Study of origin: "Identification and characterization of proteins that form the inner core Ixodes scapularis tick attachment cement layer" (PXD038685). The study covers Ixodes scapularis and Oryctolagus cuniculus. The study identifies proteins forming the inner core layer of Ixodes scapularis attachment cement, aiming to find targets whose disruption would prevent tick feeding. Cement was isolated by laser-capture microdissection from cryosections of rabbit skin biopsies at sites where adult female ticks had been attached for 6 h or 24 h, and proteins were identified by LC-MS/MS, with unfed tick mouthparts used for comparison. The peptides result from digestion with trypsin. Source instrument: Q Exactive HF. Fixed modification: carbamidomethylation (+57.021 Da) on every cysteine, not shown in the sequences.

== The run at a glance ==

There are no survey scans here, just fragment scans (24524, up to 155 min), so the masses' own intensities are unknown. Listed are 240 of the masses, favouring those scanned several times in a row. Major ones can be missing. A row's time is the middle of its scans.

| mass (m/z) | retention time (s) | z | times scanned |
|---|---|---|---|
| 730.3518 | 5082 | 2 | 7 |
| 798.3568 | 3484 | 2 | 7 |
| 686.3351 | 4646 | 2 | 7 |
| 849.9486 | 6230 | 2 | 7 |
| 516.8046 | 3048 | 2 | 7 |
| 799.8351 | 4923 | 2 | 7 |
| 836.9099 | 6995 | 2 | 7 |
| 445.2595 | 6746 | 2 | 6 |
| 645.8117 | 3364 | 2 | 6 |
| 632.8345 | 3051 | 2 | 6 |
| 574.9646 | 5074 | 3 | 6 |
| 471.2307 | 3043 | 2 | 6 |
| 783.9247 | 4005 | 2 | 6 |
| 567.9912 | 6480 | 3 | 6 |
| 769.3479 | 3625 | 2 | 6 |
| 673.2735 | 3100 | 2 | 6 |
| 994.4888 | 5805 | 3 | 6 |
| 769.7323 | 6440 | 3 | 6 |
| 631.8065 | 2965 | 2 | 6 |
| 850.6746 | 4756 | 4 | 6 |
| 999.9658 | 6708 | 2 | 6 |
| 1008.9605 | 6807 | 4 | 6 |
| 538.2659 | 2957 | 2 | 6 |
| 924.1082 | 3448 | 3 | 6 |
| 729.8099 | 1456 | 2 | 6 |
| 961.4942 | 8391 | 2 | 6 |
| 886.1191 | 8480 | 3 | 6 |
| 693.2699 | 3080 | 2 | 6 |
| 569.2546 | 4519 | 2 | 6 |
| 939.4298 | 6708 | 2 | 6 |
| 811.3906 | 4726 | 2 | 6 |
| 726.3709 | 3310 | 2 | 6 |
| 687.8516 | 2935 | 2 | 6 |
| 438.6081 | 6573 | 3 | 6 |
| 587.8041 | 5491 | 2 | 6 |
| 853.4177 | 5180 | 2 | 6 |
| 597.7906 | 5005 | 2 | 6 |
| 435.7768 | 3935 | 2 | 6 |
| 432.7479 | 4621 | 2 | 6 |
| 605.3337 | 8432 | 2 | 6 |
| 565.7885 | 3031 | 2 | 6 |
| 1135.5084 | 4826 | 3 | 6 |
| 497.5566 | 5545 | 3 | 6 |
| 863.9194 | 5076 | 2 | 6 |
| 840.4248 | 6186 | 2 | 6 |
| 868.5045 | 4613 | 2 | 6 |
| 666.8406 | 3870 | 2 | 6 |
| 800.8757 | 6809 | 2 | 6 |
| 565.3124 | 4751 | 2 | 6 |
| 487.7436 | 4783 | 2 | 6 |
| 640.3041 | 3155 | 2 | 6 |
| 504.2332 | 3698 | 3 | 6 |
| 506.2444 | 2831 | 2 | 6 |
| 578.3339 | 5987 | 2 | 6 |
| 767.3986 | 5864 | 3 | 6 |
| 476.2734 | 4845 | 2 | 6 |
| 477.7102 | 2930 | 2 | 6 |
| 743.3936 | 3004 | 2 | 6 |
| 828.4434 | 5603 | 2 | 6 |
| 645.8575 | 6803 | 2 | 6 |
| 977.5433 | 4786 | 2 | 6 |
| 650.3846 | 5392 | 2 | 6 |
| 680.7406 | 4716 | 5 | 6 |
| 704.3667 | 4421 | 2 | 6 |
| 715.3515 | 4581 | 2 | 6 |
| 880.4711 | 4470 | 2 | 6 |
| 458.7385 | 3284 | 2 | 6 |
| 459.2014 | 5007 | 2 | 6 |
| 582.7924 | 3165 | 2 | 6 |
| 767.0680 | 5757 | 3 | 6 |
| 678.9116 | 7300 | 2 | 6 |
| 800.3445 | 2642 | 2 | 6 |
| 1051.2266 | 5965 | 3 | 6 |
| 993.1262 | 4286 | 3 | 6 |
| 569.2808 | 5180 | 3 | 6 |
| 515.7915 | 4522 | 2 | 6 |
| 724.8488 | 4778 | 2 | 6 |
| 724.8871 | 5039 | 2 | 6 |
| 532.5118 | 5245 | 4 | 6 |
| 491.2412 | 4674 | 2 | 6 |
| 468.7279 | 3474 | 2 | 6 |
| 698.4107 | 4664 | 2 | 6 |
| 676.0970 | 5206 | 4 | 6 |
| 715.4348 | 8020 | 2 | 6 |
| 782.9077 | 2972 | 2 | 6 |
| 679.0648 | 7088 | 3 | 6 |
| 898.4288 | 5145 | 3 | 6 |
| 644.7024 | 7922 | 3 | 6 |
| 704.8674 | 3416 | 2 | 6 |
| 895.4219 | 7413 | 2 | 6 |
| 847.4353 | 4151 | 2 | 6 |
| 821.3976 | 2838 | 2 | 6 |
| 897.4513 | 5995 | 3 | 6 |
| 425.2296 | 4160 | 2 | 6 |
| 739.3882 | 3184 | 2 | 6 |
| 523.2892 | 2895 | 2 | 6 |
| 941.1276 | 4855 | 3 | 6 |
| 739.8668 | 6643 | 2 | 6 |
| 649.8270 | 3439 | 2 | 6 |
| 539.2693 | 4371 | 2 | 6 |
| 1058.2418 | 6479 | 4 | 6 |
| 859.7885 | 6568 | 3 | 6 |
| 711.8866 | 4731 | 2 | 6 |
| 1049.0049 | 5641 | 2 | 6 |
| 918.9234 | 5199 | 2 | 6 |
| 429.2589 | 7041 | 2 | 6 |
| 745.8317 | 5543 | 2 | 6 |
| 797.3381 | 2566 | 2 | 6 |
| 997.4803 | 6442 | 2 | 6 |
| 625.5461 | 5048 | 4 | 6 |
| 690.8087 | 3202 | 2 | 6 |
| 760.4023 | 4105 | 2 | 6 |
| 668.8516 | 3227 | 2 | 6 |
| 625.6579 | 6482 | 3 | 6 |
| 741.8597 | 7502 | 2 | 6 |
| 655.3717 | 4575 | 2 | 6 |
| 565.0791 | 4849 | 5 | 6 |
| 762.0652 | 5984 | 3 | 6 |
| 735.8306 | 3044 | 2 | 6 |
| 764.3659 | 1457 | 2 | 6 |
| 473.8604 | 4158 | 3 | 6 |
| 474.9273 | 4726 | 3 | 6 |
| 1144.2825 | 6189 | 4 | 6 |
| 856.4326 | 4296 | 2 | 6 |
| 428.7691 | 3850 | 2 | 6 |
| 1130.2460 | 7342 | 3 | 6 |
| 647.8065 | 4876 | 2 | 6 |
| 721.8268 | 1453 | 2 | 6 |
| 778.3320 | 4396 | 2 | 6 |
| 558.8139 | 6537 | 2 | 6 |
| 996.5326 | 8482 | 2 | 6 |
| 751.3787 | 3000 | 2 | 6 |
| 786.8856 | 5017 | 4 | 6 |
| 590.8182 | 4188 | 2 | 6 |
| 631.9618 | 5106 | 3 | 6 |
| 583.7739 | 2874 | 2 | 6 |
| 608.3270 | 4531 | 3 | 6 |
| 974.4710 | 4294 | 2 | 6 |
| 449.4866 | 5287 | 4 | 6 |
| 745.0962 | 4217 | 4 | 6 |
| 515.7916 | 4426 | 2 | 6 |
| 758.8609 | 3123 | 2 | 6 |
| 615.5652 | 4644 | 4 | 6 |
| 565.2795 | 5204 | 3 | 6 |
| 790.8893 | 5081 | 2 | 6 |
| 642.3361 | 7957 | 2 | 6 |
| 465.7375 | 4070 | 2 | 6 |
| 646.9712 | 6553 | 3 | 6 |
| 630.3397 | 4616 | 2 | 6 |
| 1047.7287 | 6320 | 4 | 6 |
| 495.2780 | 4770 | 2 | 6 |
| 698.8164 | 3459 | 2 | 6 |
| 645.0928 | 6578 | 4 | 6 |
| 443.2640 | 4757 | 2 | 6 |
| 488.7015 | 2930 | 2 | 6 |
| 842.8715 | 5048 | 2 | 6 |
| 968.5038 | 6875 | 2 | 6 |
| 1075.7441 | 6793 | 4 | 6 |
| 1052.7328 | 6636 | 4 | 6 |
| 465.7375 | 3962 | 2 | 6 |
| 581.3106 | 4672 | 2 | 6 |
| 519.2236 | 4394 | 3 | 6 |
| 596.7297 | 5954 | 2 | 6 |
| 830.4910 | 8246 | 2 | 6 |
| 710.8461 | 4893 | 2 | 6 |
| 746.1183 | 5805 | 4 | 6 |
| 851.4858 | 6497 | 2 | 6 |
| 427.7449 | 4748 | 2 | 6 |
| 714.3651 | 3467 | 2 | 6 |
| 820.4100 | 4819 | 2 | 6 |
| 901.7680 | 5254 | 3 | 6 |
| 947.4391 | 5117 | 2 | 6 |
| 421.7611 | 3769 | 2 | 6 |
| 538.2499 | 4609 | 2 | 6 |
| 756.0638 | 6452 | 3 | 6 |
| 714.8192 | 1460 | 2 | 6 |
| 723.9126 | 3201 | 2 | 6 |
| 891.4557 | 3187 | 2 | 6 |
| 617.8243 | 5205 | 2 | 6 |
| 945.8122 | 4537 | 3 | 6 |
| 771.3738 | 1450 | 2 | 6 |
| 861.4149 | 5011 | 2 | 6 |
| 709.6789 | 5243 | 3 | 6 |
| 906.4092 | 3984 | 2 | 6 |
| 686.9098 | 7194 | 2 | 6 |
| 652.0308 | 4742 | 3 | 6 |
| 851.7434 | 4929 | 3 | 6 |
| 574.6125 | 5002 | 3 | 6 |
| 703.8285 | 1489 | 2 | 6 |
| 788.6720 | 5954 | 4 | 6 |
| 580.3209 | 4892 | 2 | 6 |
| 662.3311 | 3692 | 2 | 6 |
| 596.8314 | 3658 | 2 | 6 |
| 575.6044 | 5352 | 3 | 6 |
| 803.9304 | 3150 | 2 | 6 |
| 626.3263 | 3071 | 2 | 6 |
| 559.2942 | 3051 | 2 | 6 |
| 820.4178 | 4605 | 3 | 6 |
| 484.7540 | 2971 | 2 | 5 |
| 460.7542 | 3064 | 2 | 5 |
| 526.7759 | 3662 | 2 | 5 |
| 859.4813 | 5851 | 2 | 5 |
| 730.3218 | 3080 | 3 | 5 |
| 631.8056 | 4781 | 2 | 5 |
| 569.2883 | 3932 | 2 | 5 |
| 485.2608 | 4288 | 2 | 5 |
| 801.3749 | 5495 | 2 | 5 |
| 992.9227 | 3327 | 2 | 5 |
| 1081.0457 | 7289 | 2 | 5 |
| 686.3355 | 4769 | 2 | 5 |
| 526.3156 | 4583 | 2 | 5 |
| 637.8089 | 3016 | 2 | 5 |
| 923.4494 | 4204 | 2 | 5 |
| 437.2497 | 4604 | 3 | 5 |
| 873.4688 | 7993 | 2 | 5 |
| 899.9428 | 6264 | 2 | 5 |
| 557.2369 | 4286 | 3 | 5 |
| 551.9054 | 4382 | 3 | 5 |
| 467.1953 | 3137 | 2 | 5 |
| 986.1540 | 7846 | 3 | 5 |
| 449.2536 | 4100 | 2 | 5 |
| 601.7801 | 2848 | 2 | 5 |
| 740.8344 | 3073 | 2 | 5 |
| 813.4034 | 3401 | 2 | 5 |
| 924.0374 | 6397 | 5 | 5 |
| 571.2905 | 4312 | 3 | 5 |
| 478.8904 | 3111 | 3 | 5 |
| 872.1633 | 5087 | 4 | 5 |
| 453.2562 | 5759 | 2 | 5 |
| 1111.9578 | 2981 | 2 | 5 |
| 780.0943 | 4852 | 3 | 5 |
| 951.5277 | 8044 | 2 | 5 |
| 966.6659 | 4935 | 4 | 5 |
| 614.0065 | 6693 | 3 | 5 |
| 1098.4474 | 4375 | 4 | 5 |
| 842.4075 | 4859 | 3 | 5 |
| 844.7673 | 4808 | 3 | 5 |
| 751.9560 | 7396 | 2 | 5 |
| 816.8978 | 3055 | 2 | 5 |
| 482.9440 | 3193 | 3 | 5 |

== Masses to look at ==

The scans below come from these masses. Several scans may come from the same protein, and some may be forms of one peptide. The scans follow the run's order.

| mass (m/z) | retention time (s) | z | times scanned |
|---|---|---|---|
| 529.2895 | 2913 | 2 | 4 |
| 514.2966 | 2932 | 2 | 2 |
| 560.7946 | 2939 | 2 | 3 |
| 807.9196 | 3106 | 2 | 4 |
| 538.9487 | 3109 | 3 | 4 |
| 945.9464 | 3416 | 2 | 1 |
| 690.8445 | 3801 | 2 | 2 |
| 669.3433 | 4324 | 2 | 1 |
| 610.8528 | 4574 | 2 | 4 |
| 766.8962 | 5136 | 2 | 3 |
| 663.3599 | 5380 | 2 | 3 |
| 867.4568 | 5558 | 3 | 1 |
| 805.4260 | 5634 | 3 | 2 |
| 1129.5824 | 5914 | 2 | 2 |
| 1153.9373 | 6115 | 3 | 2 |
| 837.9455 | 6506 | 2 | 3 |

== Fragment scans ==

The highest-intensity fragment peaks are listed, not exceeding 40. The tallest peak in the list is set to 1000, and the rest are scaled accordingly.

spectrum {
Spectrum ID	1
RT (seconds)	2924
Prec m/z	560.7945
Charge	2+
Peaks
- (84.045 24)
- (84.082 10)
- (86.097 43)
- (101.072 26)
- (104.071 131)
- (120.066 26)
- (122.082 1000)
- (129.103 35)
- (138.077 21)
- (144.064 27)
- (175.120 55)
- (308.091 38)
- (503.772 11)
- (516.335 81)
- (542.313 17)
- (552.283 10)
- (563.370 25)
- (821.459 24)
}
Peptide call: NGQEEFLKR (90%)
What each peak is: 175.120: y1 | 86.097: imm. L/I | 101.072: imm. Q | 563.370: y4 | 821.459: y6 | 84.045: imm. E-H2O | 503.772: y8++ | 84.082: imm. K-NH3 | 552.283: prec-NH3++

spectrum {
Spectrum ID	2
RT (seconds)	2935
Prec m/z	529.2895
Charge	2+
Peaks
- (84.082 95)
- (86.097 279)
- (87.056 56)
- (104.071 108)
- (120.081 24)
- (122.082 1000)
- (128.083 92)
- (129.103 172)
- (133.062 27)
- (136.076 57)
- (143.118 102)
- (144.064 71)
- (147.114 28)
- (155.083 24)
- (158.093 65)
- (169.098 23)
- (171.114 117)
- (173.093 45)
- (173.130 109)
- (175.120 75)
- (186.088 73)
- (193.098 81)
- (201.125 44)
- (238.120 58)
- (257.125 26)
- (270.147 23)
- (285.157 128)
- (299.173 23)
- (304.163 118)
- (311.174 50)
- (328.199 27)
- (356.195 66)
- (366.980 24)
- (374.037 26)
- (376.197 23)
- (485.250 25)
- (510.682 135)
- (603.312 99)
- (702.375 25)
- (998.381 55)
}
Peptide call: VQAGVDVVDR (65%); or none of these (35%)
What each peak is: 603.312: y5 | 175.120: y1 | 356.195: b4 | 158.093: y1-NH3 | 328.199: a4 | 702.375: y6 | 299.173: b3

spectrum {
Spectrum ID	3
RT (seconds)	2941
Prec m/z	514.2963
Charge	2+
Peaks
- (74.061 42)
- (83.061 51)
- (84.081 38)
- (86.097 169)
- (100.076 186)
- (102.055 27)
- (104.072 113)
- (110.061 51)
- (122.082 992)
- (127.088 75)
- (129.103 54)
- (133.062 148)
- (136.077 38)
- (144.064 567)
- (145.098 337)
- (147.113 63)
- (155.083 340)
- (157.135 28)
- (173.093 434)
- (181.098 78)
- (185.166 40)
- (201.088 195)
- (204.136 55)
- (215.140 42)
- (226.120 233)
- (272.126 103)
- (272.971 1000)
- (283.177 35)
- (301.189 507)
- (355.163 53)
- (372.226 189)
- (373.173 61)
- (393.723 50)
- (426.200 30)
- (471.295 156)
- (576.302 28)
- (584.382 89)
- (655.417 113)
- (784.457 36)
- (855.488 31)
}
Peptide call: ATAEAIVAPGK (99%)
What each peak is: 301.189: y3 | 173.093: b2 | 155.083: b2-H2O | 145.098: a2 | 226.120: b3-H2O | 201.088: internal AE | 372.226: y4 | 86.097: imm. L/I | 471.295: y5 | 655.417: y7 | 272.126: internal AEA | 584.382: y6 | 147.113: y1 | 373.173: b4 | 204.136: y2 | 129.103: y1-H2O | 355.163: b4-H2O | 74.061: imm. T | 84.081: imm. K-NH3 | 784.457: y8 | 283.177: y3-H2O | 426.200: b5-H2O | 102.055: imm. E

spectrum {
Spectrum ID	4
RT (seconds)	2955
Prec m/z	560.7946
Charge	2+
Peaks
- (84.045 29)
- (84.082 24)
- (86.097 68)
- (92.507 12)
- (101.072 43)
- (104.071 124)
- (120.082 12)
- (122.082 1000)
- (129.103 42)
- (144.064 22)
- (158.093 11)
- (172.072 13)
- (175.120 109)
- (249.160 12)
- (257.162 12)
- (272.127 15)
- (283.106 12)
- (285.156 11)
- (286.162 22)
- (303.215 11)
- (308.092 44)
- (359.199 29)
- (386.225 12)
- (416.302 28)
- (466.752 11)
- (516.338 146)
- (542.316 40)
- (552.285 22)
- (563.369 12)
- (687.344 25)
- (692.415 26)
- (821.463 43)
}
Same precursor as scan 1. Recurring here: that scan's y1, y4 and y6.
Peptide call: NGQEEFLKR (99%)
What each peak is: 175.120: y1 | 86.097: imm. L/I | 101.072: imm. Q | 821.463: y6 | 84.045: imm. E-H2O | 416.302: y3 | 692.415: y5 | 84.082: imm. K-NH3 | 552.285: prec-NH3++ | 172.072: b2 | 563.369: y4 | 283.106: b3-NH3 | 120.082: imm. F | 303.215: y2 | 158.093: y1-NH3 | 466.752: y7-NH3++

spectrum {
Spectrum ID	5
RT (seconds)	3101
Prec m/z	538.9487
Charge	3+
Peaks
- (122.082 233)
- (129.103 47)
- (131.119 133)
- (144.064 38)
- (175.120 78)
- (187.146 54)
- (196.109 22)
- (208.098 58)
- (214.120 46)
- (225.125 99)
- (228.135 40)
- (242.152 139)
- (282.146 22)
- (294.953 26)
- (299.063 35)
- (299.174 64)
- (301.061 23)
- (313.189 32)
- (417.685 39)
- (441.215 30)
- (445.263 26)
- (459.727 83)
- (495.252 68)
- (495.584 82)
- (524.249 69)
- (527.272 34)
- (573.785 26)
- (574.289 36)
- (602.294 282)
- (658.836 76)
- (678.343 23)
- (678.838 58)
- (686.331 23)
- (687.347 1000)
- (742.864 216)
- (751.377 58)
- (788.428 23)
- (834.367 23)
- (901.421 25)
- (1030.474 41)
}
Peptide call: LQGIGVENTEENRR (99%)
What each peak is: 687.347: y12++ | 602.294: y10++ | 742.864: y13-NH3++ | 242.152: b2 | 225.125: b2-NH3 | 459.727: y7++ | 175.120: y1 | 658.836: y11++ | 524.249: y8++ | 299.174: b3 | 751.377: y13++ | 678.838: y12-NH3++ | 228.135: internal GIG | 574.289: y9++ isotope | 445.263: y3 | 573.785: y9++ | 901.421: y7-NH3 | 678.343: y12-H2O++ | 686.331: y5-NH3 | 282.146: b3-NH3

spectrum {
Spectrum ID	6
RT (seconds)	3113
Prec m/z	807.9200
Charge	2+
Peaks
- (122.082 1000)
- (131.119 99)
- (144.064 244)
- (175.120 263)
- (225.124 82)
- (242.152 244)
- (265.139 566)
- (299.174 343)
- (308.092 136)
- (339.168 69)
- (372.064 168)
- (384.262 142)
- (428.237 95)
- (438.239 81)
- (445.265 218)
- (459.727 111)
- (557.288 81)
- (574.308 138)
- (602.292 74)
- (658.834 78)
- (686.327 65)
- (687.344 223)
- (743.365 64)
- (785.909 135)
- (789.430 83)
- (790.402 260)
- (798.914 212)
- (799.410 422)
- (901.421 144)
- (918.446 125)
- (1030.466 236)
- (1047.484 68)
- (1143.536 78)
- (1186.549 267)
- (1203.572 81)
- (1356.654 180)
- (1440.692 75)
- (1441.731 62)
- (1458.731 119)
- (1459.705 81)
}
Same neutral mass as scan 5, in a different charge state and at about the same time. The peaks in common include that scan's b2, b3, y1, y3, y7++, y10++, y11++ and y12++.
Peptide call: LQGIGVENTEENRR (99%)
What each peak is: 799.410: prec-NH3++ | 299.174: b3 | 1186.549: y10-NH3 | 175.120: y1 | 242.152: b2 | 1030.466: y8-NH3 | 687.344: y12++ | 445.265: y3 | 798.914: prec-H2O++ | 1356.654: y12-NH3 | 901.421: y7-NH3 | 574.308: y4 | 918.446: y7 | 459.727: y7++ | 428.237: y3-NH3 | 225.124: b2-NH3 | 557.288: y4-NH3 | 1203.572: y10 | 658.834: y11++ | 602.292: y10++ | 1047.484: y8 | 686.327: y5-NH3

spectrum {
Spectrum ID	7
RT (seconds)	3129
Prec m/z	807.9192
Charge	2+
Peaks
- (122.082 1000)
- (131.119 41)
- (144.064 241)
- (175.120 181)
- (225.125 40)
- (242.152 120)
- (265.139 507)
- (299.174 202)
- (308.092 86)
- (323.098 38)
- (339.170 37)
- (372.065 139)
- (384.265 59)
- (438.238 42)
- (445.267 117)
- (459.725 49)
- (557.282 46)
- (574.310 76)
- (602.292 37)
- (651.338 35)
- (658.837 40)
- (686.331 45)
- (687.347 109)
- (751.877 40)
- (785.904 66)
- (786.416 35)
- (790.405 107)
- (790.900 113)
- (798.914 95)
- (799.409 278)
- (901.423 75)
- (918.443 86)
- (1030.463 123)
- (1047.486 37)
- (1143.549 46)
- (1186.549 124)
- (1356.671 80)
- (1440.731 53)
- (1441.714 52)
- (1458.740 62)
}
Same neutral mass as scan 5, at another charge and at about the same time. The peaks in common include scan 5's b2, b3, y1, y3, y7++, y10++, y11++ and y12++.
Peptide call: LQGIGVENTEENRR (99%)
What each peak is: 799.409: prec-NH3++ | 299.174: b3 | 175.120: y1 | 1186.549: y10-NH3 | 1030.463: y8-NH3 | 242.152: b2 | 445.267: y3 | 687.347: y12++ | 798.914: prec-H2O++ | 918.443: y7 | 1356.671: y12-NH3 | 574.310: y4 | 901.423: y7-NH3 | 1440.731: b13 | 459.725: y7++ | 557.282: y4-NH3 | 686.331: y5-NH3 | 658.837: y11++ | 225.125: b2-NH3 | 1047.486: y8 | 602.292: y10++

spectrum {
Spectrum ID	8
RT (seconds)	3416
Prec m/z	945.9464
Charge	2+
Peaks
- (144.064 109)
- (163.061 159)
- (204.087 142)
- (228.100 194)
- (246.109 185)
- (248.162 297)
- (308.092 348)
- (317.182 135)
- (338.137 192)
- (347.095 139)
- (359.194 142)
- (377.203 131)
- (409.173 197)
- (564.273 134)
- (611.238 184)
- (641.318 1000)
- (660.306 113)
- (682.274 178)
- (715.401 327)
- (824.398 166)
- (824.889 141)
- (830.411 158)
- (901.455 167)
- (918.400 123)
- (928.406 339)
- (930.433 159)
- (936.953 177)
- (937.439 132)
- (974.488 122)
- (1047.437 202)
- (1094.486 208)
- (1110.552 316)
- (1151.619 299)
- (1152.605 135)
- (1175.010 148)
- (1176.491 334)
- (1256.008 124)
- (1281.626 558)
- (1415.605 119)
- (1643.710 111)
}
Peptide call: (pyro)-QPEASDAVHEEPAAVETK (99%)
What each peak is: 1176.491: b11 | 715.401: y7 | 1110.552: y10 | 248.162: y2 | 1047.437: b10 | 409.173: b4 | 338.137: b3 | 611.238: b6 | 682.274: b7 | 359.194: y3-H2O | 937.439: prec-NH3++ | 377.203: y3 | 918.400: b9 | 1415.605: b14 | 1643.710: b16

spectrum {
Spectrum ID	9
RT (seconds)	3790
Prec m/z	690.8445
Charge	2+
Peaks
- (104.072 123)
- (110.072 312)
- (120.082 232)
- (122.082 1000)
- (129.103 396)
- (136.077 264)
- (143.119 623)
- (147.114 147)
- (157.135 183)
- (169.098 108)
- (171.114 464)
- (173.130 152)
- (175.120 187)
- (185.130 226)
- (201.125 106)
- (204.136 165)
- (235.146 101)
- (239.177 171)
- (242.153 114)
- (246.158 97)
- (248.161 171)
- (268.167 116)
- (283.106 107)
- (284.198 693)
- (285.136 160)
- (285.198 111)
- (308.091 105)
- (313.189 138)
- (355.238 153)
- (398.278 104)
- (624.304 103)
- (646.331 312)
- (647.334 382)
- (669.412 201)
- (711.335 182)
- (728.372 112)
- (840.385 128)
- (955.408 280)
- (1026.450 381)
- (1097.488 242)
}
Peptide call: GILAADESTSTMGK (99%)
What each peak is: 284.198: b3 | 143.119: a2 | 171.114: b2 | 129.103: y1-H2O | 1026.450: y10 | 955.408: y9 | 1097.488: y11 | 711.335: y7 | 204.136: y2 | 355.238: b4 | 147.114: y1 | 840.385: y8 | 624.304: y6

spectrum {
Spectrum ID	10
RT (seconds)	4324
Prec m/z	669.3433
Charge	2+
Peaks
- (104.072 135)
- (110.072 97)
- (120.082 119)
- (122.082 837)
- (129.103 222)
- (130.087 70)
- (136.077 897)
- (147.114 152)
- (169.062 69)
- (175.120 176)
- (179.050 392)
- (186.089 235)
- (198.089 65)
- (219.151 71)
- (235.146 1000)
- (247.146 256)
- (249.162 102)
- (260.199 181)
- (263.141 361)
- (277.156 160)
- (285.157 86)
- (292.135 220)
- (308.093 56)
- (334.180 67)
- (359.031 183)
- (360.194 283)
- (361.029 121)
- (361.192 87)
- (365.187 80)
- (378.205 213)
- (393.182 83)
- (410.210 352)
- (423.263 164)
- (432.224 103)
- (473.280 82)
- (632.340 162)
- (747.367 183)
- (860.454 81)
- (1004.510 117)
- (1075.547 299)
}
Peptide call: YVAGSIDSLAADR (99%)
What each peak is: 235.146: a2 | 136.077: imm. Y | 263.141: b2 | 1075.547: y11 | 747.367: y7 | 175.120: y1 | 632.340: y6 | 1004.510: y10 | 432.224: y4 | 860.454: y8 | 365.187: y7-H2O++ | 334.180: b3

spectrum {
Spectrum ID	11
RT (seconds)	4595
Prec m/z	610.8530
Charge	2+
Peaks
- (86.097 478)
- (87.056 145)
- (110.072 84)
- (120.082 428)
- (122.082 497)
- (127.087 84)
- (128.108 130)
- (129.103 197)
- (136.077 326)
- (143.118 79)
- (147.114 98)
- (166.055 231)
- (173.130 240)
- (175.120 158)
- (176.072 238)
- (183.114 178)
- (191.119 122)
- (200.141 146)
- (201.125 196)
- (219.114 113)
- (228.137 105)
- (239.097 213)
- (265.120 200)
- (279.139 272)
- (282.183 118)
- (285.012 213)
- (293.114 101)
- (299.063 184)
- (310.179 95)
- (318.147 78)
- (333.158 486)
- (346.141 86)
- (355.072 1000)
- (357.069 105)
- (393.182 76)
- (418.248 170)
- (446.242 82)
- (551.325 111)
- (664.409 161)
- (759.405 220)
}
Peptide call: VTEQVLAAVYK (99%)
What each peak is: 86.097: imm. L/I | 136.077: imm. Y | 173.130: a2 | 129.103: y1-H2O | 201.125: b2 | 183.114: b2-H2O | 664.409: y6 | 551.325: y5 | 147.114: y1 | 310.179: y2

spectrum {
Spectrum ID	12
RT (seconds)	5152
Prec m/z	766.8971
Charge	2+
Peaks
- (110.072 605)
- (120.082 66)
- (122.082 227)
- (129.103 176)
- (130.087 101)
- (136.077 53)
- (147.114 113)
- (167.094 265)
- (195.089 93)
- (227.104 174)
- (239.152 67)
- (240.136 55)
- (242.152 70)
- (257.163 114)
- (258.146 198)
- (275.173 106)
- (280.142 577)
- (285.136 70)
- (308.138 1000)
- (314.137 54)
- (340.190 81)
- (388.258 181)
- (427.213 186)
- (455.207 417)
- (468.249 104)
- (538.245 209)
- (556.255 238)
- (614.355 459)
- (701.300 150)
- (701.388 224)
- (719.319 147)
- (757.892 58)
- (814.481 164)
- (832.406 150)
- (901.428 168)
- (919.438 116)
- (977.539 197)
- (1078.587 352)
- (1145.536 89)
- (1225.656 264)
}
Peptide call: (ac)-AGHFTYLSPELQK (99%)
What each peak is: 308.138: b3 | 110.072: imm. H | 280.142: a3 | 614.355: y5 | 455.207: b4 | 1078.587: y9 | 167.094: internal GH-CO | 1225.656: y10 | 556.255: b5 | 701.388: y6 | 538.245: b5-H2O | 258.146: y2-NH3 | 977.539: y8 | 427.213: a4 | 388.258: y3 | 129.103: y1-H2O | 227.104: internal PE | 901.428: b8-H2O | 832.406: b7 | 719.319: b6 | 919.438: b8 | 257.163: y2-H2O | 147.114: y1 | 275.173: y2 | 468.249: internal PELQ | 130.087: y1-NH3 | 195.089: internal GH | 1145.536: b10 | 340.190: internal PEL | 285.136: internal HF | 242.152: internal LQ | 120.082: imm. F | 757.892: prec-H2O++ | 314.137: internal SPE | 136.077: imm. Y

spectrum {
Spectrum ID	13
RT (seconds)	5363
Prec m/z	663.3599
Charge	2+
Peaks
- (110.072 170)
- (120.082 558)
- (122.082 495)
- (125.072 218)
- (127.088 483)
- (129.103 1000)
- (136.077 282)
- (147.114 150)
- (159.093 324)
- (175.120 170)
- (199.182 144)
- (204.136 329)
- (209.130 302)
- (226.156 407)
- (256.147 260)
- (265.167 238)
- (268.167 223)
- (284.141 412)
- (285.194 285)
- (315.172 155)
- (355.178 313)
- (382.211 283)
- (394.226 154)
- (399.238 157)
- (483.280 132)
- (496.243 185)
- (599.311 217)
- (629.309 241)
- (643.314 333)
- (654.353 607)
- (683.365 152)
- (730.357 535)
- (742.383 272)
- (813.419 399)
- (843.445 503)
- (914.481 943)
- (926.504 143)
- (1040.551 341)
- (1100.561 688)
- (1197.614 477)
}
Peptide call: KPWALTFSYGR (99%)
What each peak is: 914.481: y8 | 1100.561: y9 | 654.353: prec-H2O++ | 120.082: imm. F | 730.357: y6 | 843.445: y7 | 1197.614: y10 | 284.141: internal PW | 226.156: b2 | 159.093: imm. W | 355.178: internal PWA | 209.130: b2-NH3 | 136.077: imm. Y | 256.147: internal PW-CO | 629.309: y5 | 599.311: y10++ | 175.120: y1 | 394.226: b3-H2O | 483.280: b4

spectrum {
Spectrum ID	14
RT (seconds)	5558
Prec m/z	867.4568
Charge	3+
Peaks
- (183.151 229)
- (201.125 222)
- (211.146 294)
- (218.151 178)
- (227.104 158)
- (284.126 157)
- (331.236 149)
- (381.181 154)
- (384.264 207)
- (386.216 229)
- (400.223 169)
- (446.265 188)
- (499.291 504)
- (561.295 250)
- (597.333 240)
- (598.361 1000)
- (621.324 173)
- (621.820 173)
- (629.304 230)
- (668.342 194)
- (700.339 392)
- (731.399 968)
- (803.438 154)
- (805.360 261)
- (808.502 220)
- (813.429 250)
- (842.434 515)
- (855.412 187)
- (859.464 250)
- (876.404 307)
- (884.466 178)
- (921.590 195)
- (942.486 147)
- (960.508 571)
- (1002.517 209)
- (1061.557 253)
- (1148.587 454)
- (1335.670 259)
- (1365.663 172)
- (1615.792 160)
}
Peptide call: VDKGVVPLLGTDEESTTQGLDDLAK (99%)
What each peak is: 598.361: b6 | 731.399: y7 | 960.508: y9 | 842.434: y8-NH3 | 499.291: b5 | 1148.587: y11 | 211.146: internal PL | 1061.557: y10 | 859.464: y8 | 561.295: y5 | 597.333: internal PLLGTD | 183.151: internal PL-CO | 201.125: y2-NH3 | 808.502: b8 | 384.264: internal KGVV | 921.590: b9 | 446.265: y4 | 218.151: y2 | 400.223: b4 | 331.236: y3 | 942.486: y9-H2O

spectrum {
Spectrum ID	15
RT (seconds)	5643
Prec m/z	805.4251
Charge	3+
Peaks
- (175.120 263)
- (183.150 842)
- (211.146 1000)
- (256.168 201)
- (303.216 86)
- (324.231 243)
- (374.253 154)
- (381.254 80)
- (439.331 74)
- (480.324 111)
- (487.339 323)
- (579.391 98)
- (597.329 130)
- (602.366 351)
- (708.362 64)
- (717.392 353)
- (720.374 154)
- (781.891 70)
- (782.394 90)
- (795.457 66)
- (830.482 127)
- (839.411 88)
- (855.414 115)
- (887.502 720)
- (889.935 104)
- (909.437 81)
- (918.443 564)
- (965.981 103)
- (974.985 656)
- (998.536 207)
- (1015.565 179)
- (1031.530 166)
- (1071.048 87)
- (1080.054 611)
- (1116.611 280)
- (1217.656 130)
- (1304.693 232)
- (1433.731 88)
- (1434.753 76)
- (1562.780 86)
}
Peptide call: GVVPLLGTDEESTTQGLDDLAKR (99%)
What each peak is: 211.146: internal PL | 183.150: internal PL-CO | 887.502: y8 | 974.985: y18++ | 1080.054: y20++ | 918.443: y17++ | 717.392: y6 | 602.366: y5 | 487.339: y4 | 1116.611: y10 | 175.120: y1 | 324.231: internal PLL | 1304.693: y12 | 998.536: y9-NH3 | 256.168: b3 | 1015.565: y9 | 1031.530: y19++ | 720.374: y20+++ | 374.253: y3 | 597.329: internal PLLGTD | 1217.656: y11 | 830.482: y7 | 889.935: y16++ | 965.981: y18-H2O++ | 579.391: b6 | 782.394: y14++ isotope | 1433.731: y13 | 839.411: y15++ | 1071.048: y20-H2O++ | 303.216: y2 | 1562.780: y14 | 909.437: y17-H2O++ | 381.254: internal PLLG | 781.891: y14++ | 708.362: y13-H2O++

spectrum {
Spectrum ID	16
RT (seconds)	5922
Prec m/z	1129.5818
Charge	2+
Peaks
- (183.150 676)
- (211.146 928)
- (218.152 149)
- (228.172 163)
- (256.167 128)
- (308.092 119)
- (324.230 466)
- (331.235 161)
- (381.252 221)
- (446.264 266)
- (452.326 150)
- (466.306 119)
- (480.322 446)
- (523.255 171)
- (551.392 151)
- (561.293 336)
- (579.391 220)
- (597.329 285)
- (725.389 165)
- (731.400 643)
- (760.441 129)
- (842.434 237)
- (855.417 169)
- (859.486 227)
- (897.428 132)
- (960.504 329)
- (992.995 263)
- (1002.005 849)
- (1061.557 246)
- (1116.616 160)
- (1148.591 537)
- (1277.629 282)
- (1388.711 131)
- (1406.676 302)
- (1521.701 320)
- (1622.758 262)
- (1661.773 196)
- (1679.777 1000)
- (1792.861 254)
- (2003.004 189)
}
Relative to scan 15, the neutral mass is about 156.10 Da lighter. The peaks in common include that scan's b3 and b6. Moved by the same mass: scan 15's y3 to 218.152 (y2 here), y4 to 331.235 (y3 here), y5 to 446.264 (y4 here), y6 to 561.293 (y5 here), y8 to 731.400 (y7 here).
Peptide call: GVVPLLGTDEESTTQGLDDLAK (99%)
What each peak is: 1679.777: y16 | 211.146: internal PL | 1002.005: y19++ | 183.150: internal PL-CO | 731.400: y7 | 1148.591: y11 | 324.230: internal PLL | 561.293: y5 | 960.504: y9 | 1521.701: y14 | 1406.676: y13 | 597.329: internal PLLGTD | 1277.629: y12 | 446.264: y4 | 992.995: y19-H2O++ | 1622.758: y15 | 1792.861: y17 | 1061.557: y10 | 842.434: y8-NH3 | 381.252: internal PLLG | 579.391: b6 | 1661.773: y16-H2O | 2003.004: y19 | 228.172: a3 | 331.235: y3 | 218.152: y2 | 256.167: b3 | 466.306: b5

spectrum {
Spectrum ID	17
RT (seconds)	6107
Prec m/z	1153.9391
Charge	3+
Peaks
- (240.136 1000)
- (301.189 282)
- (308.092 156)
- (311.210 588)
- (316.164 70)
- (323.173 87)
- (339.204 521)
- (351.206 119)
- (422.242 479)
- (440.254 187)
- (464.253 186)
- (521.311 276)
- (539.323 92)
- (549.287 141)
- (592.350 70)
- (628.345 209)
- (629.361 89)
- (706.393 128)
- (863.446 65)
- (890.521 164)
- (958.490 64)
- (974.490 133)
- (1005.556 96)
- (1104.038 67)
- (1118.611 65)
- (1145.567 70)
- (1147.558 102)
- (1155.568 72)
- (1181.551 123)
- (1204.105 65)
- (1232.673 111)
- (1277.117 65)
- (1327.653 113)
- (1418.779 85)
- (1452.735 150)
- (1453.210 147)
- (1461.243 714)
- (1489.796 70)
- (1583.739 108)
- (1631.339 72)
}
Peptide call: TVPAAVPGITFLSGGQSEEEASVNLDAINKYPGK (90%)
What each peak is: 240.136: internal PAA | 1461.243: y28++ | 339.204: internal VPAA | 422.242: b5-H2O | 301.189: y3 | 521.311: b6-H2O | 440.254: b5 | 464.253: y4 | 890.521: y8 | 1452.735: y28-NH3++ | 706.393: y6 | 351.206: b4-H2O | 1327.653: y25++ | 1232.673: y11 | 539.323: b6 | 1418.779: y13 | 592.350: y5 | 1489.796: y14

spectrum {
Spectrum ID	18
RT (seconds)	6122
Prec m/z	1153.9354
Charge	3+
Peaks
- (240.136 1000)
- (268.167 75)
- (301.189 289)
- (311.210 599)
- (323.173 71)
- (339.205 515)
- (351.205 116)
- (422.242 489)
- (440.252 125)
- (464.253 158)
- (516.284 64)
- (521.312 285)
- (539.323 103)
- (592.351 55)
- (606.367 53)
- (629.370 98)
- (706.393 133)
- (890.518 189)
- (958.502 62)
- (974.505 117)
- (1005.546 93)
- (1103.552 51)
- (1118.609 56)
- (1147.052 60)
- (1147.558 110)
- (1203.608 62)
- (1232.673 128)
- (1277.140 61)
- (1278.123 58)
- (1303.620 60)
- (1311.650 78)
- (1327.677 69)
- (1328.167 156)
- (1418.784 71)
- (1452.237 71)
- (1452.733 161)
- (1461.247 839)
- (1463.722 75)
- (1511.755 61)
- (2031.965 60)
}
Same precursor as scan 17 and at about the same time. The peaks in common include scan 17's y4, y5, y6, y8, y11, y13, y25++ and y28++.
Peptide call: TVPAAVPGITFLSGGQSEEEASVNLDAINKYPGK (90%)
What each peak is: 240.136: internal PAA | 1461.247: y28++ | 339.205: internal VPAA | 422.242: b5-H2O | 301.189: y3 | 521.312: b6-H2O | 890.518: y8 | 1452.733: y28-NH3++ | 464.253: y4 | 706.393: y6 | 1232.673: y11 | 440.252: b5 | 351.205: b4-H2O | 1147.558: y22++ isotope | 539.323: b6 | 629.370: internal PGITFL | 1005.546: y9 | 268.167: internal VPA | 1452.237: y28-H2O++ | 1418.784: y13 | 1327.677: y25++ | 516.284: internal PGITF | 1203.608: y23++ | 1277.140: y24++ | 1147.052: y22++ | 592.351: y5 | 1103.552: y21++

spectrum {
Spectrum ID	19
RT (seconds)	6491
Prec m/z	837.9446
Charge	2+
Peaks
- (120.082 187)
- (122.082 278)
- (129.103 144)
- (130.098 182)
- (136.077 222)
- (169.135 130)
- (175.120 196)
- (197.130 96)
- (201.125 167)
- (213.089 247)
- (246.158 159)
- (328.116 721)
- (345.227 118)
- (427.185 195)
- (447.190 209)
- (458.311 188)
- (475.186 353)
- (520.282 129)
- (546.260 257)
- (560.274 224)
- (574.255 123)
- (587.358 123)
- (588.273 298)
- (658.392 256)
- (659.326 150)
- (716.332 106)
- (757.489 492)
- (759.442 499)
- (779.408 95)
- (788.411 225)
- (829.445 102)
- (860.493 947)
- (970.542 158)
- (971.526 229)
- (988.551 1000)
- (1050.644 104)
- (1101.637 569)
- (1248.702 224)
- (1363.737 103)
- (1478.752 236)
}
Peptide call: VPDDFLQTTAELVAR (99%)
What each peak is: 988.551: y9 | 860.493: y8 | 328.116: internal PDD | 1101.637: y10 | 759.442: y7 | 475.186: internal PDDF | 588.273: internal PDDFL | 546.260: a5 | 658.392: y6 | 213.089: internal PD | 1478.752: y13 | 971.526: y9-NH3 | 788.411: y14++ | 1248.702: y11 | 175.120: y1 | 427.185: b4 | 458.311: y4 | 120.082: imm. F | 246.158: y2 | 970.542: y9-H2O | 169.135: a2 | 587.358: y5 | 574.255: b5 | 345.227: y3 | 716.332: internal PDDFLQ | 1363.737: y12 | 197.130: b2 | 779.408: y14-H2O++

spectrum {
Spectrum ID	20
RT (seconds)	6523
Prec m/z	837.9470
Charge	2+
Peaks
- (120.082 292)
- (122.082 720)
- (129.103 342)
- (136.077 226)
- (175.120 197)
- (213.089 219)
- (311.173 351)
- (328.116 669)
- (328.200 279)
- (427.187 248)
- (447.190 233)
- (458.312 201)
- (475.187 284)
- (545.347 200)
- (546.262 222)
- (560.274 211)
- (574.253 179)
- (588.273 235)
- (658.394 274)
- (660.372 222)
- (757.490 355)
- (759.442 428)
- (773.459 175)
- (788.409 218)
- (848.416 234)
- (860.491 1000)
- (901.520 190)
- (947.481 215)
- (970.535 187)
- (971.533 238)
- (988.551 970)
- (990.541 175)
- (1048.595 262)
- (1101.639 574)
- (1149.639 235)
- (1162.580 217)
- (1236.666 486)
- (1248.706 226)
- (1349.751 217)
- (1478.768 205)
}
The same precursor as scan 19. Recurring here: that scan's y6, y7, y8, y9, y10, y11, y13 and y14++.
Peptide call: VPDDFLQTTAELVAR (99%)
What each peak is: 860.491: y8 | 988.551: y9 | 328.116: internal PDD | 1101.639: y10 | 759.442: y7 | 120.082: imm. F | 475.187: internal PDDF | 328.200: y3-NH3 | 658.394: y6 | 427.187: b4 | 971.533: y9-NH3 | 588.273: internal PDDFL | 1248.706: y11 | 546.262: a5 | 213.089: internal PD | 788.409: y14++ | 1478.768: y13 | 458.312: y4 | 175.120: y1 | 970.535: y9-H2O | 574.253: b5

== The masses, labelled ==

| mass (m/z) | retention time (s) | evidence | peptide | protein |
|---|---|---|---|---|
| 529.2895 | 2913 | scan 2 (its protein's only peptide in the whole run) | VQAGVDVVDR (uncertain) | RASGRP3, if the peptide is right (rests on one peptide) |
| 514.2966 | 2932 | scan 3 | ATAEAIVAPGK | Fructose-bisphosphate aldolase (B7Q5H9) |
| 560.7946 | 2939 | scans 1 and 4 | NGQEEFLKR | Fructose-bisphosphate aldolase (B7Q5H9) |
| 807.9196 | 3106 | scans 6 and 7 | LQGIGVENTEENRR | Fructose-bisphosphate aldolase (B7Q5H9) |
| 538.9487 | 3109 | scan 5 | LQGIGVENTEENRR | Fructose-bisphosphate aldolase (B7Q5H9) |
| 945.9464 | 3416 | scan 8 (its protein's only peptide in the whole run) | (pyro)-QPEASDAVHEEPAAVETK | Uncharacterized protein (B7P7K5) (rests on one peptide) |
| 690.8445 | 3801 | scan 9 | GILAADESTSTMGK | Fructose-bisphosphate aldolase (B7Q5H9) |
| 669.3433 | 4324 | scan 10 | YVAGSIDSLAADR | Fructose-bisphosphate aldolase (B7Q5H9) |
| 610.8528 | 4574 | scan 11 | VTEQVLAAVYK | Fructose-bisphosphate aldolase (B7Q5H9) |
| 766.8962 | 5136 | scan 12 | (ac)-AGHFTYLSPELQK | Fructose-bisphosphate aldolase (B7Q5H9) |
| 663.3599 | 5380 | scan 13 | KPWALTFSYGR | Fructose-bisphosphate aldolase (B7Q5H9) |
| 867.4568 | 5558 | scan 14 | VDKGVVPLLGTDEESTTQGLDDLAK | Fructose-bisphosphate aldolase (B7Q5H9) |
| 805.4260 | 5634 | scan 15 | GVVPLLGTDEESTTQGLDDLAKR | Fructose-bisphosphate aldolase (B7Q5H9) |
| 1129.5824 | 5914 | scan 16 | GVVPLLGTDEESTTQGLDDLAK | Fructose-bisphosphate aldolase (B7Q5H9) |
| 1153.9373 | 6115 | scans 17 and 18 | TVPAAVPGITFLSGGQSEEEASVNLDAINKYPGK | Fructose-bisphosphate aldolase (B7Q5H9) |
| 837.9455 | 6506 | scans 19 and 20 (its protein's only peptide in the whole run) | VPDDFLQTTAELVAR | L-dopachrome isomerase (A0A4D5RCL5) (rests on one peptide) |

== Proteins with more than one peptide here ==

- Scans 1, 3, 4, 5, 6, 7, 9, 10, 11, 12, 13, 14, 15, 16, 17 and 18: 12 peptides of Fructose-bisphosphate aldolase (IscW_ISCW011371, B7Q5H9). These scans cover residues 2-14, 18-42, 44-57, 109-134, 205-215, 260-304, 323-331 and 343-355 of its 364 residues.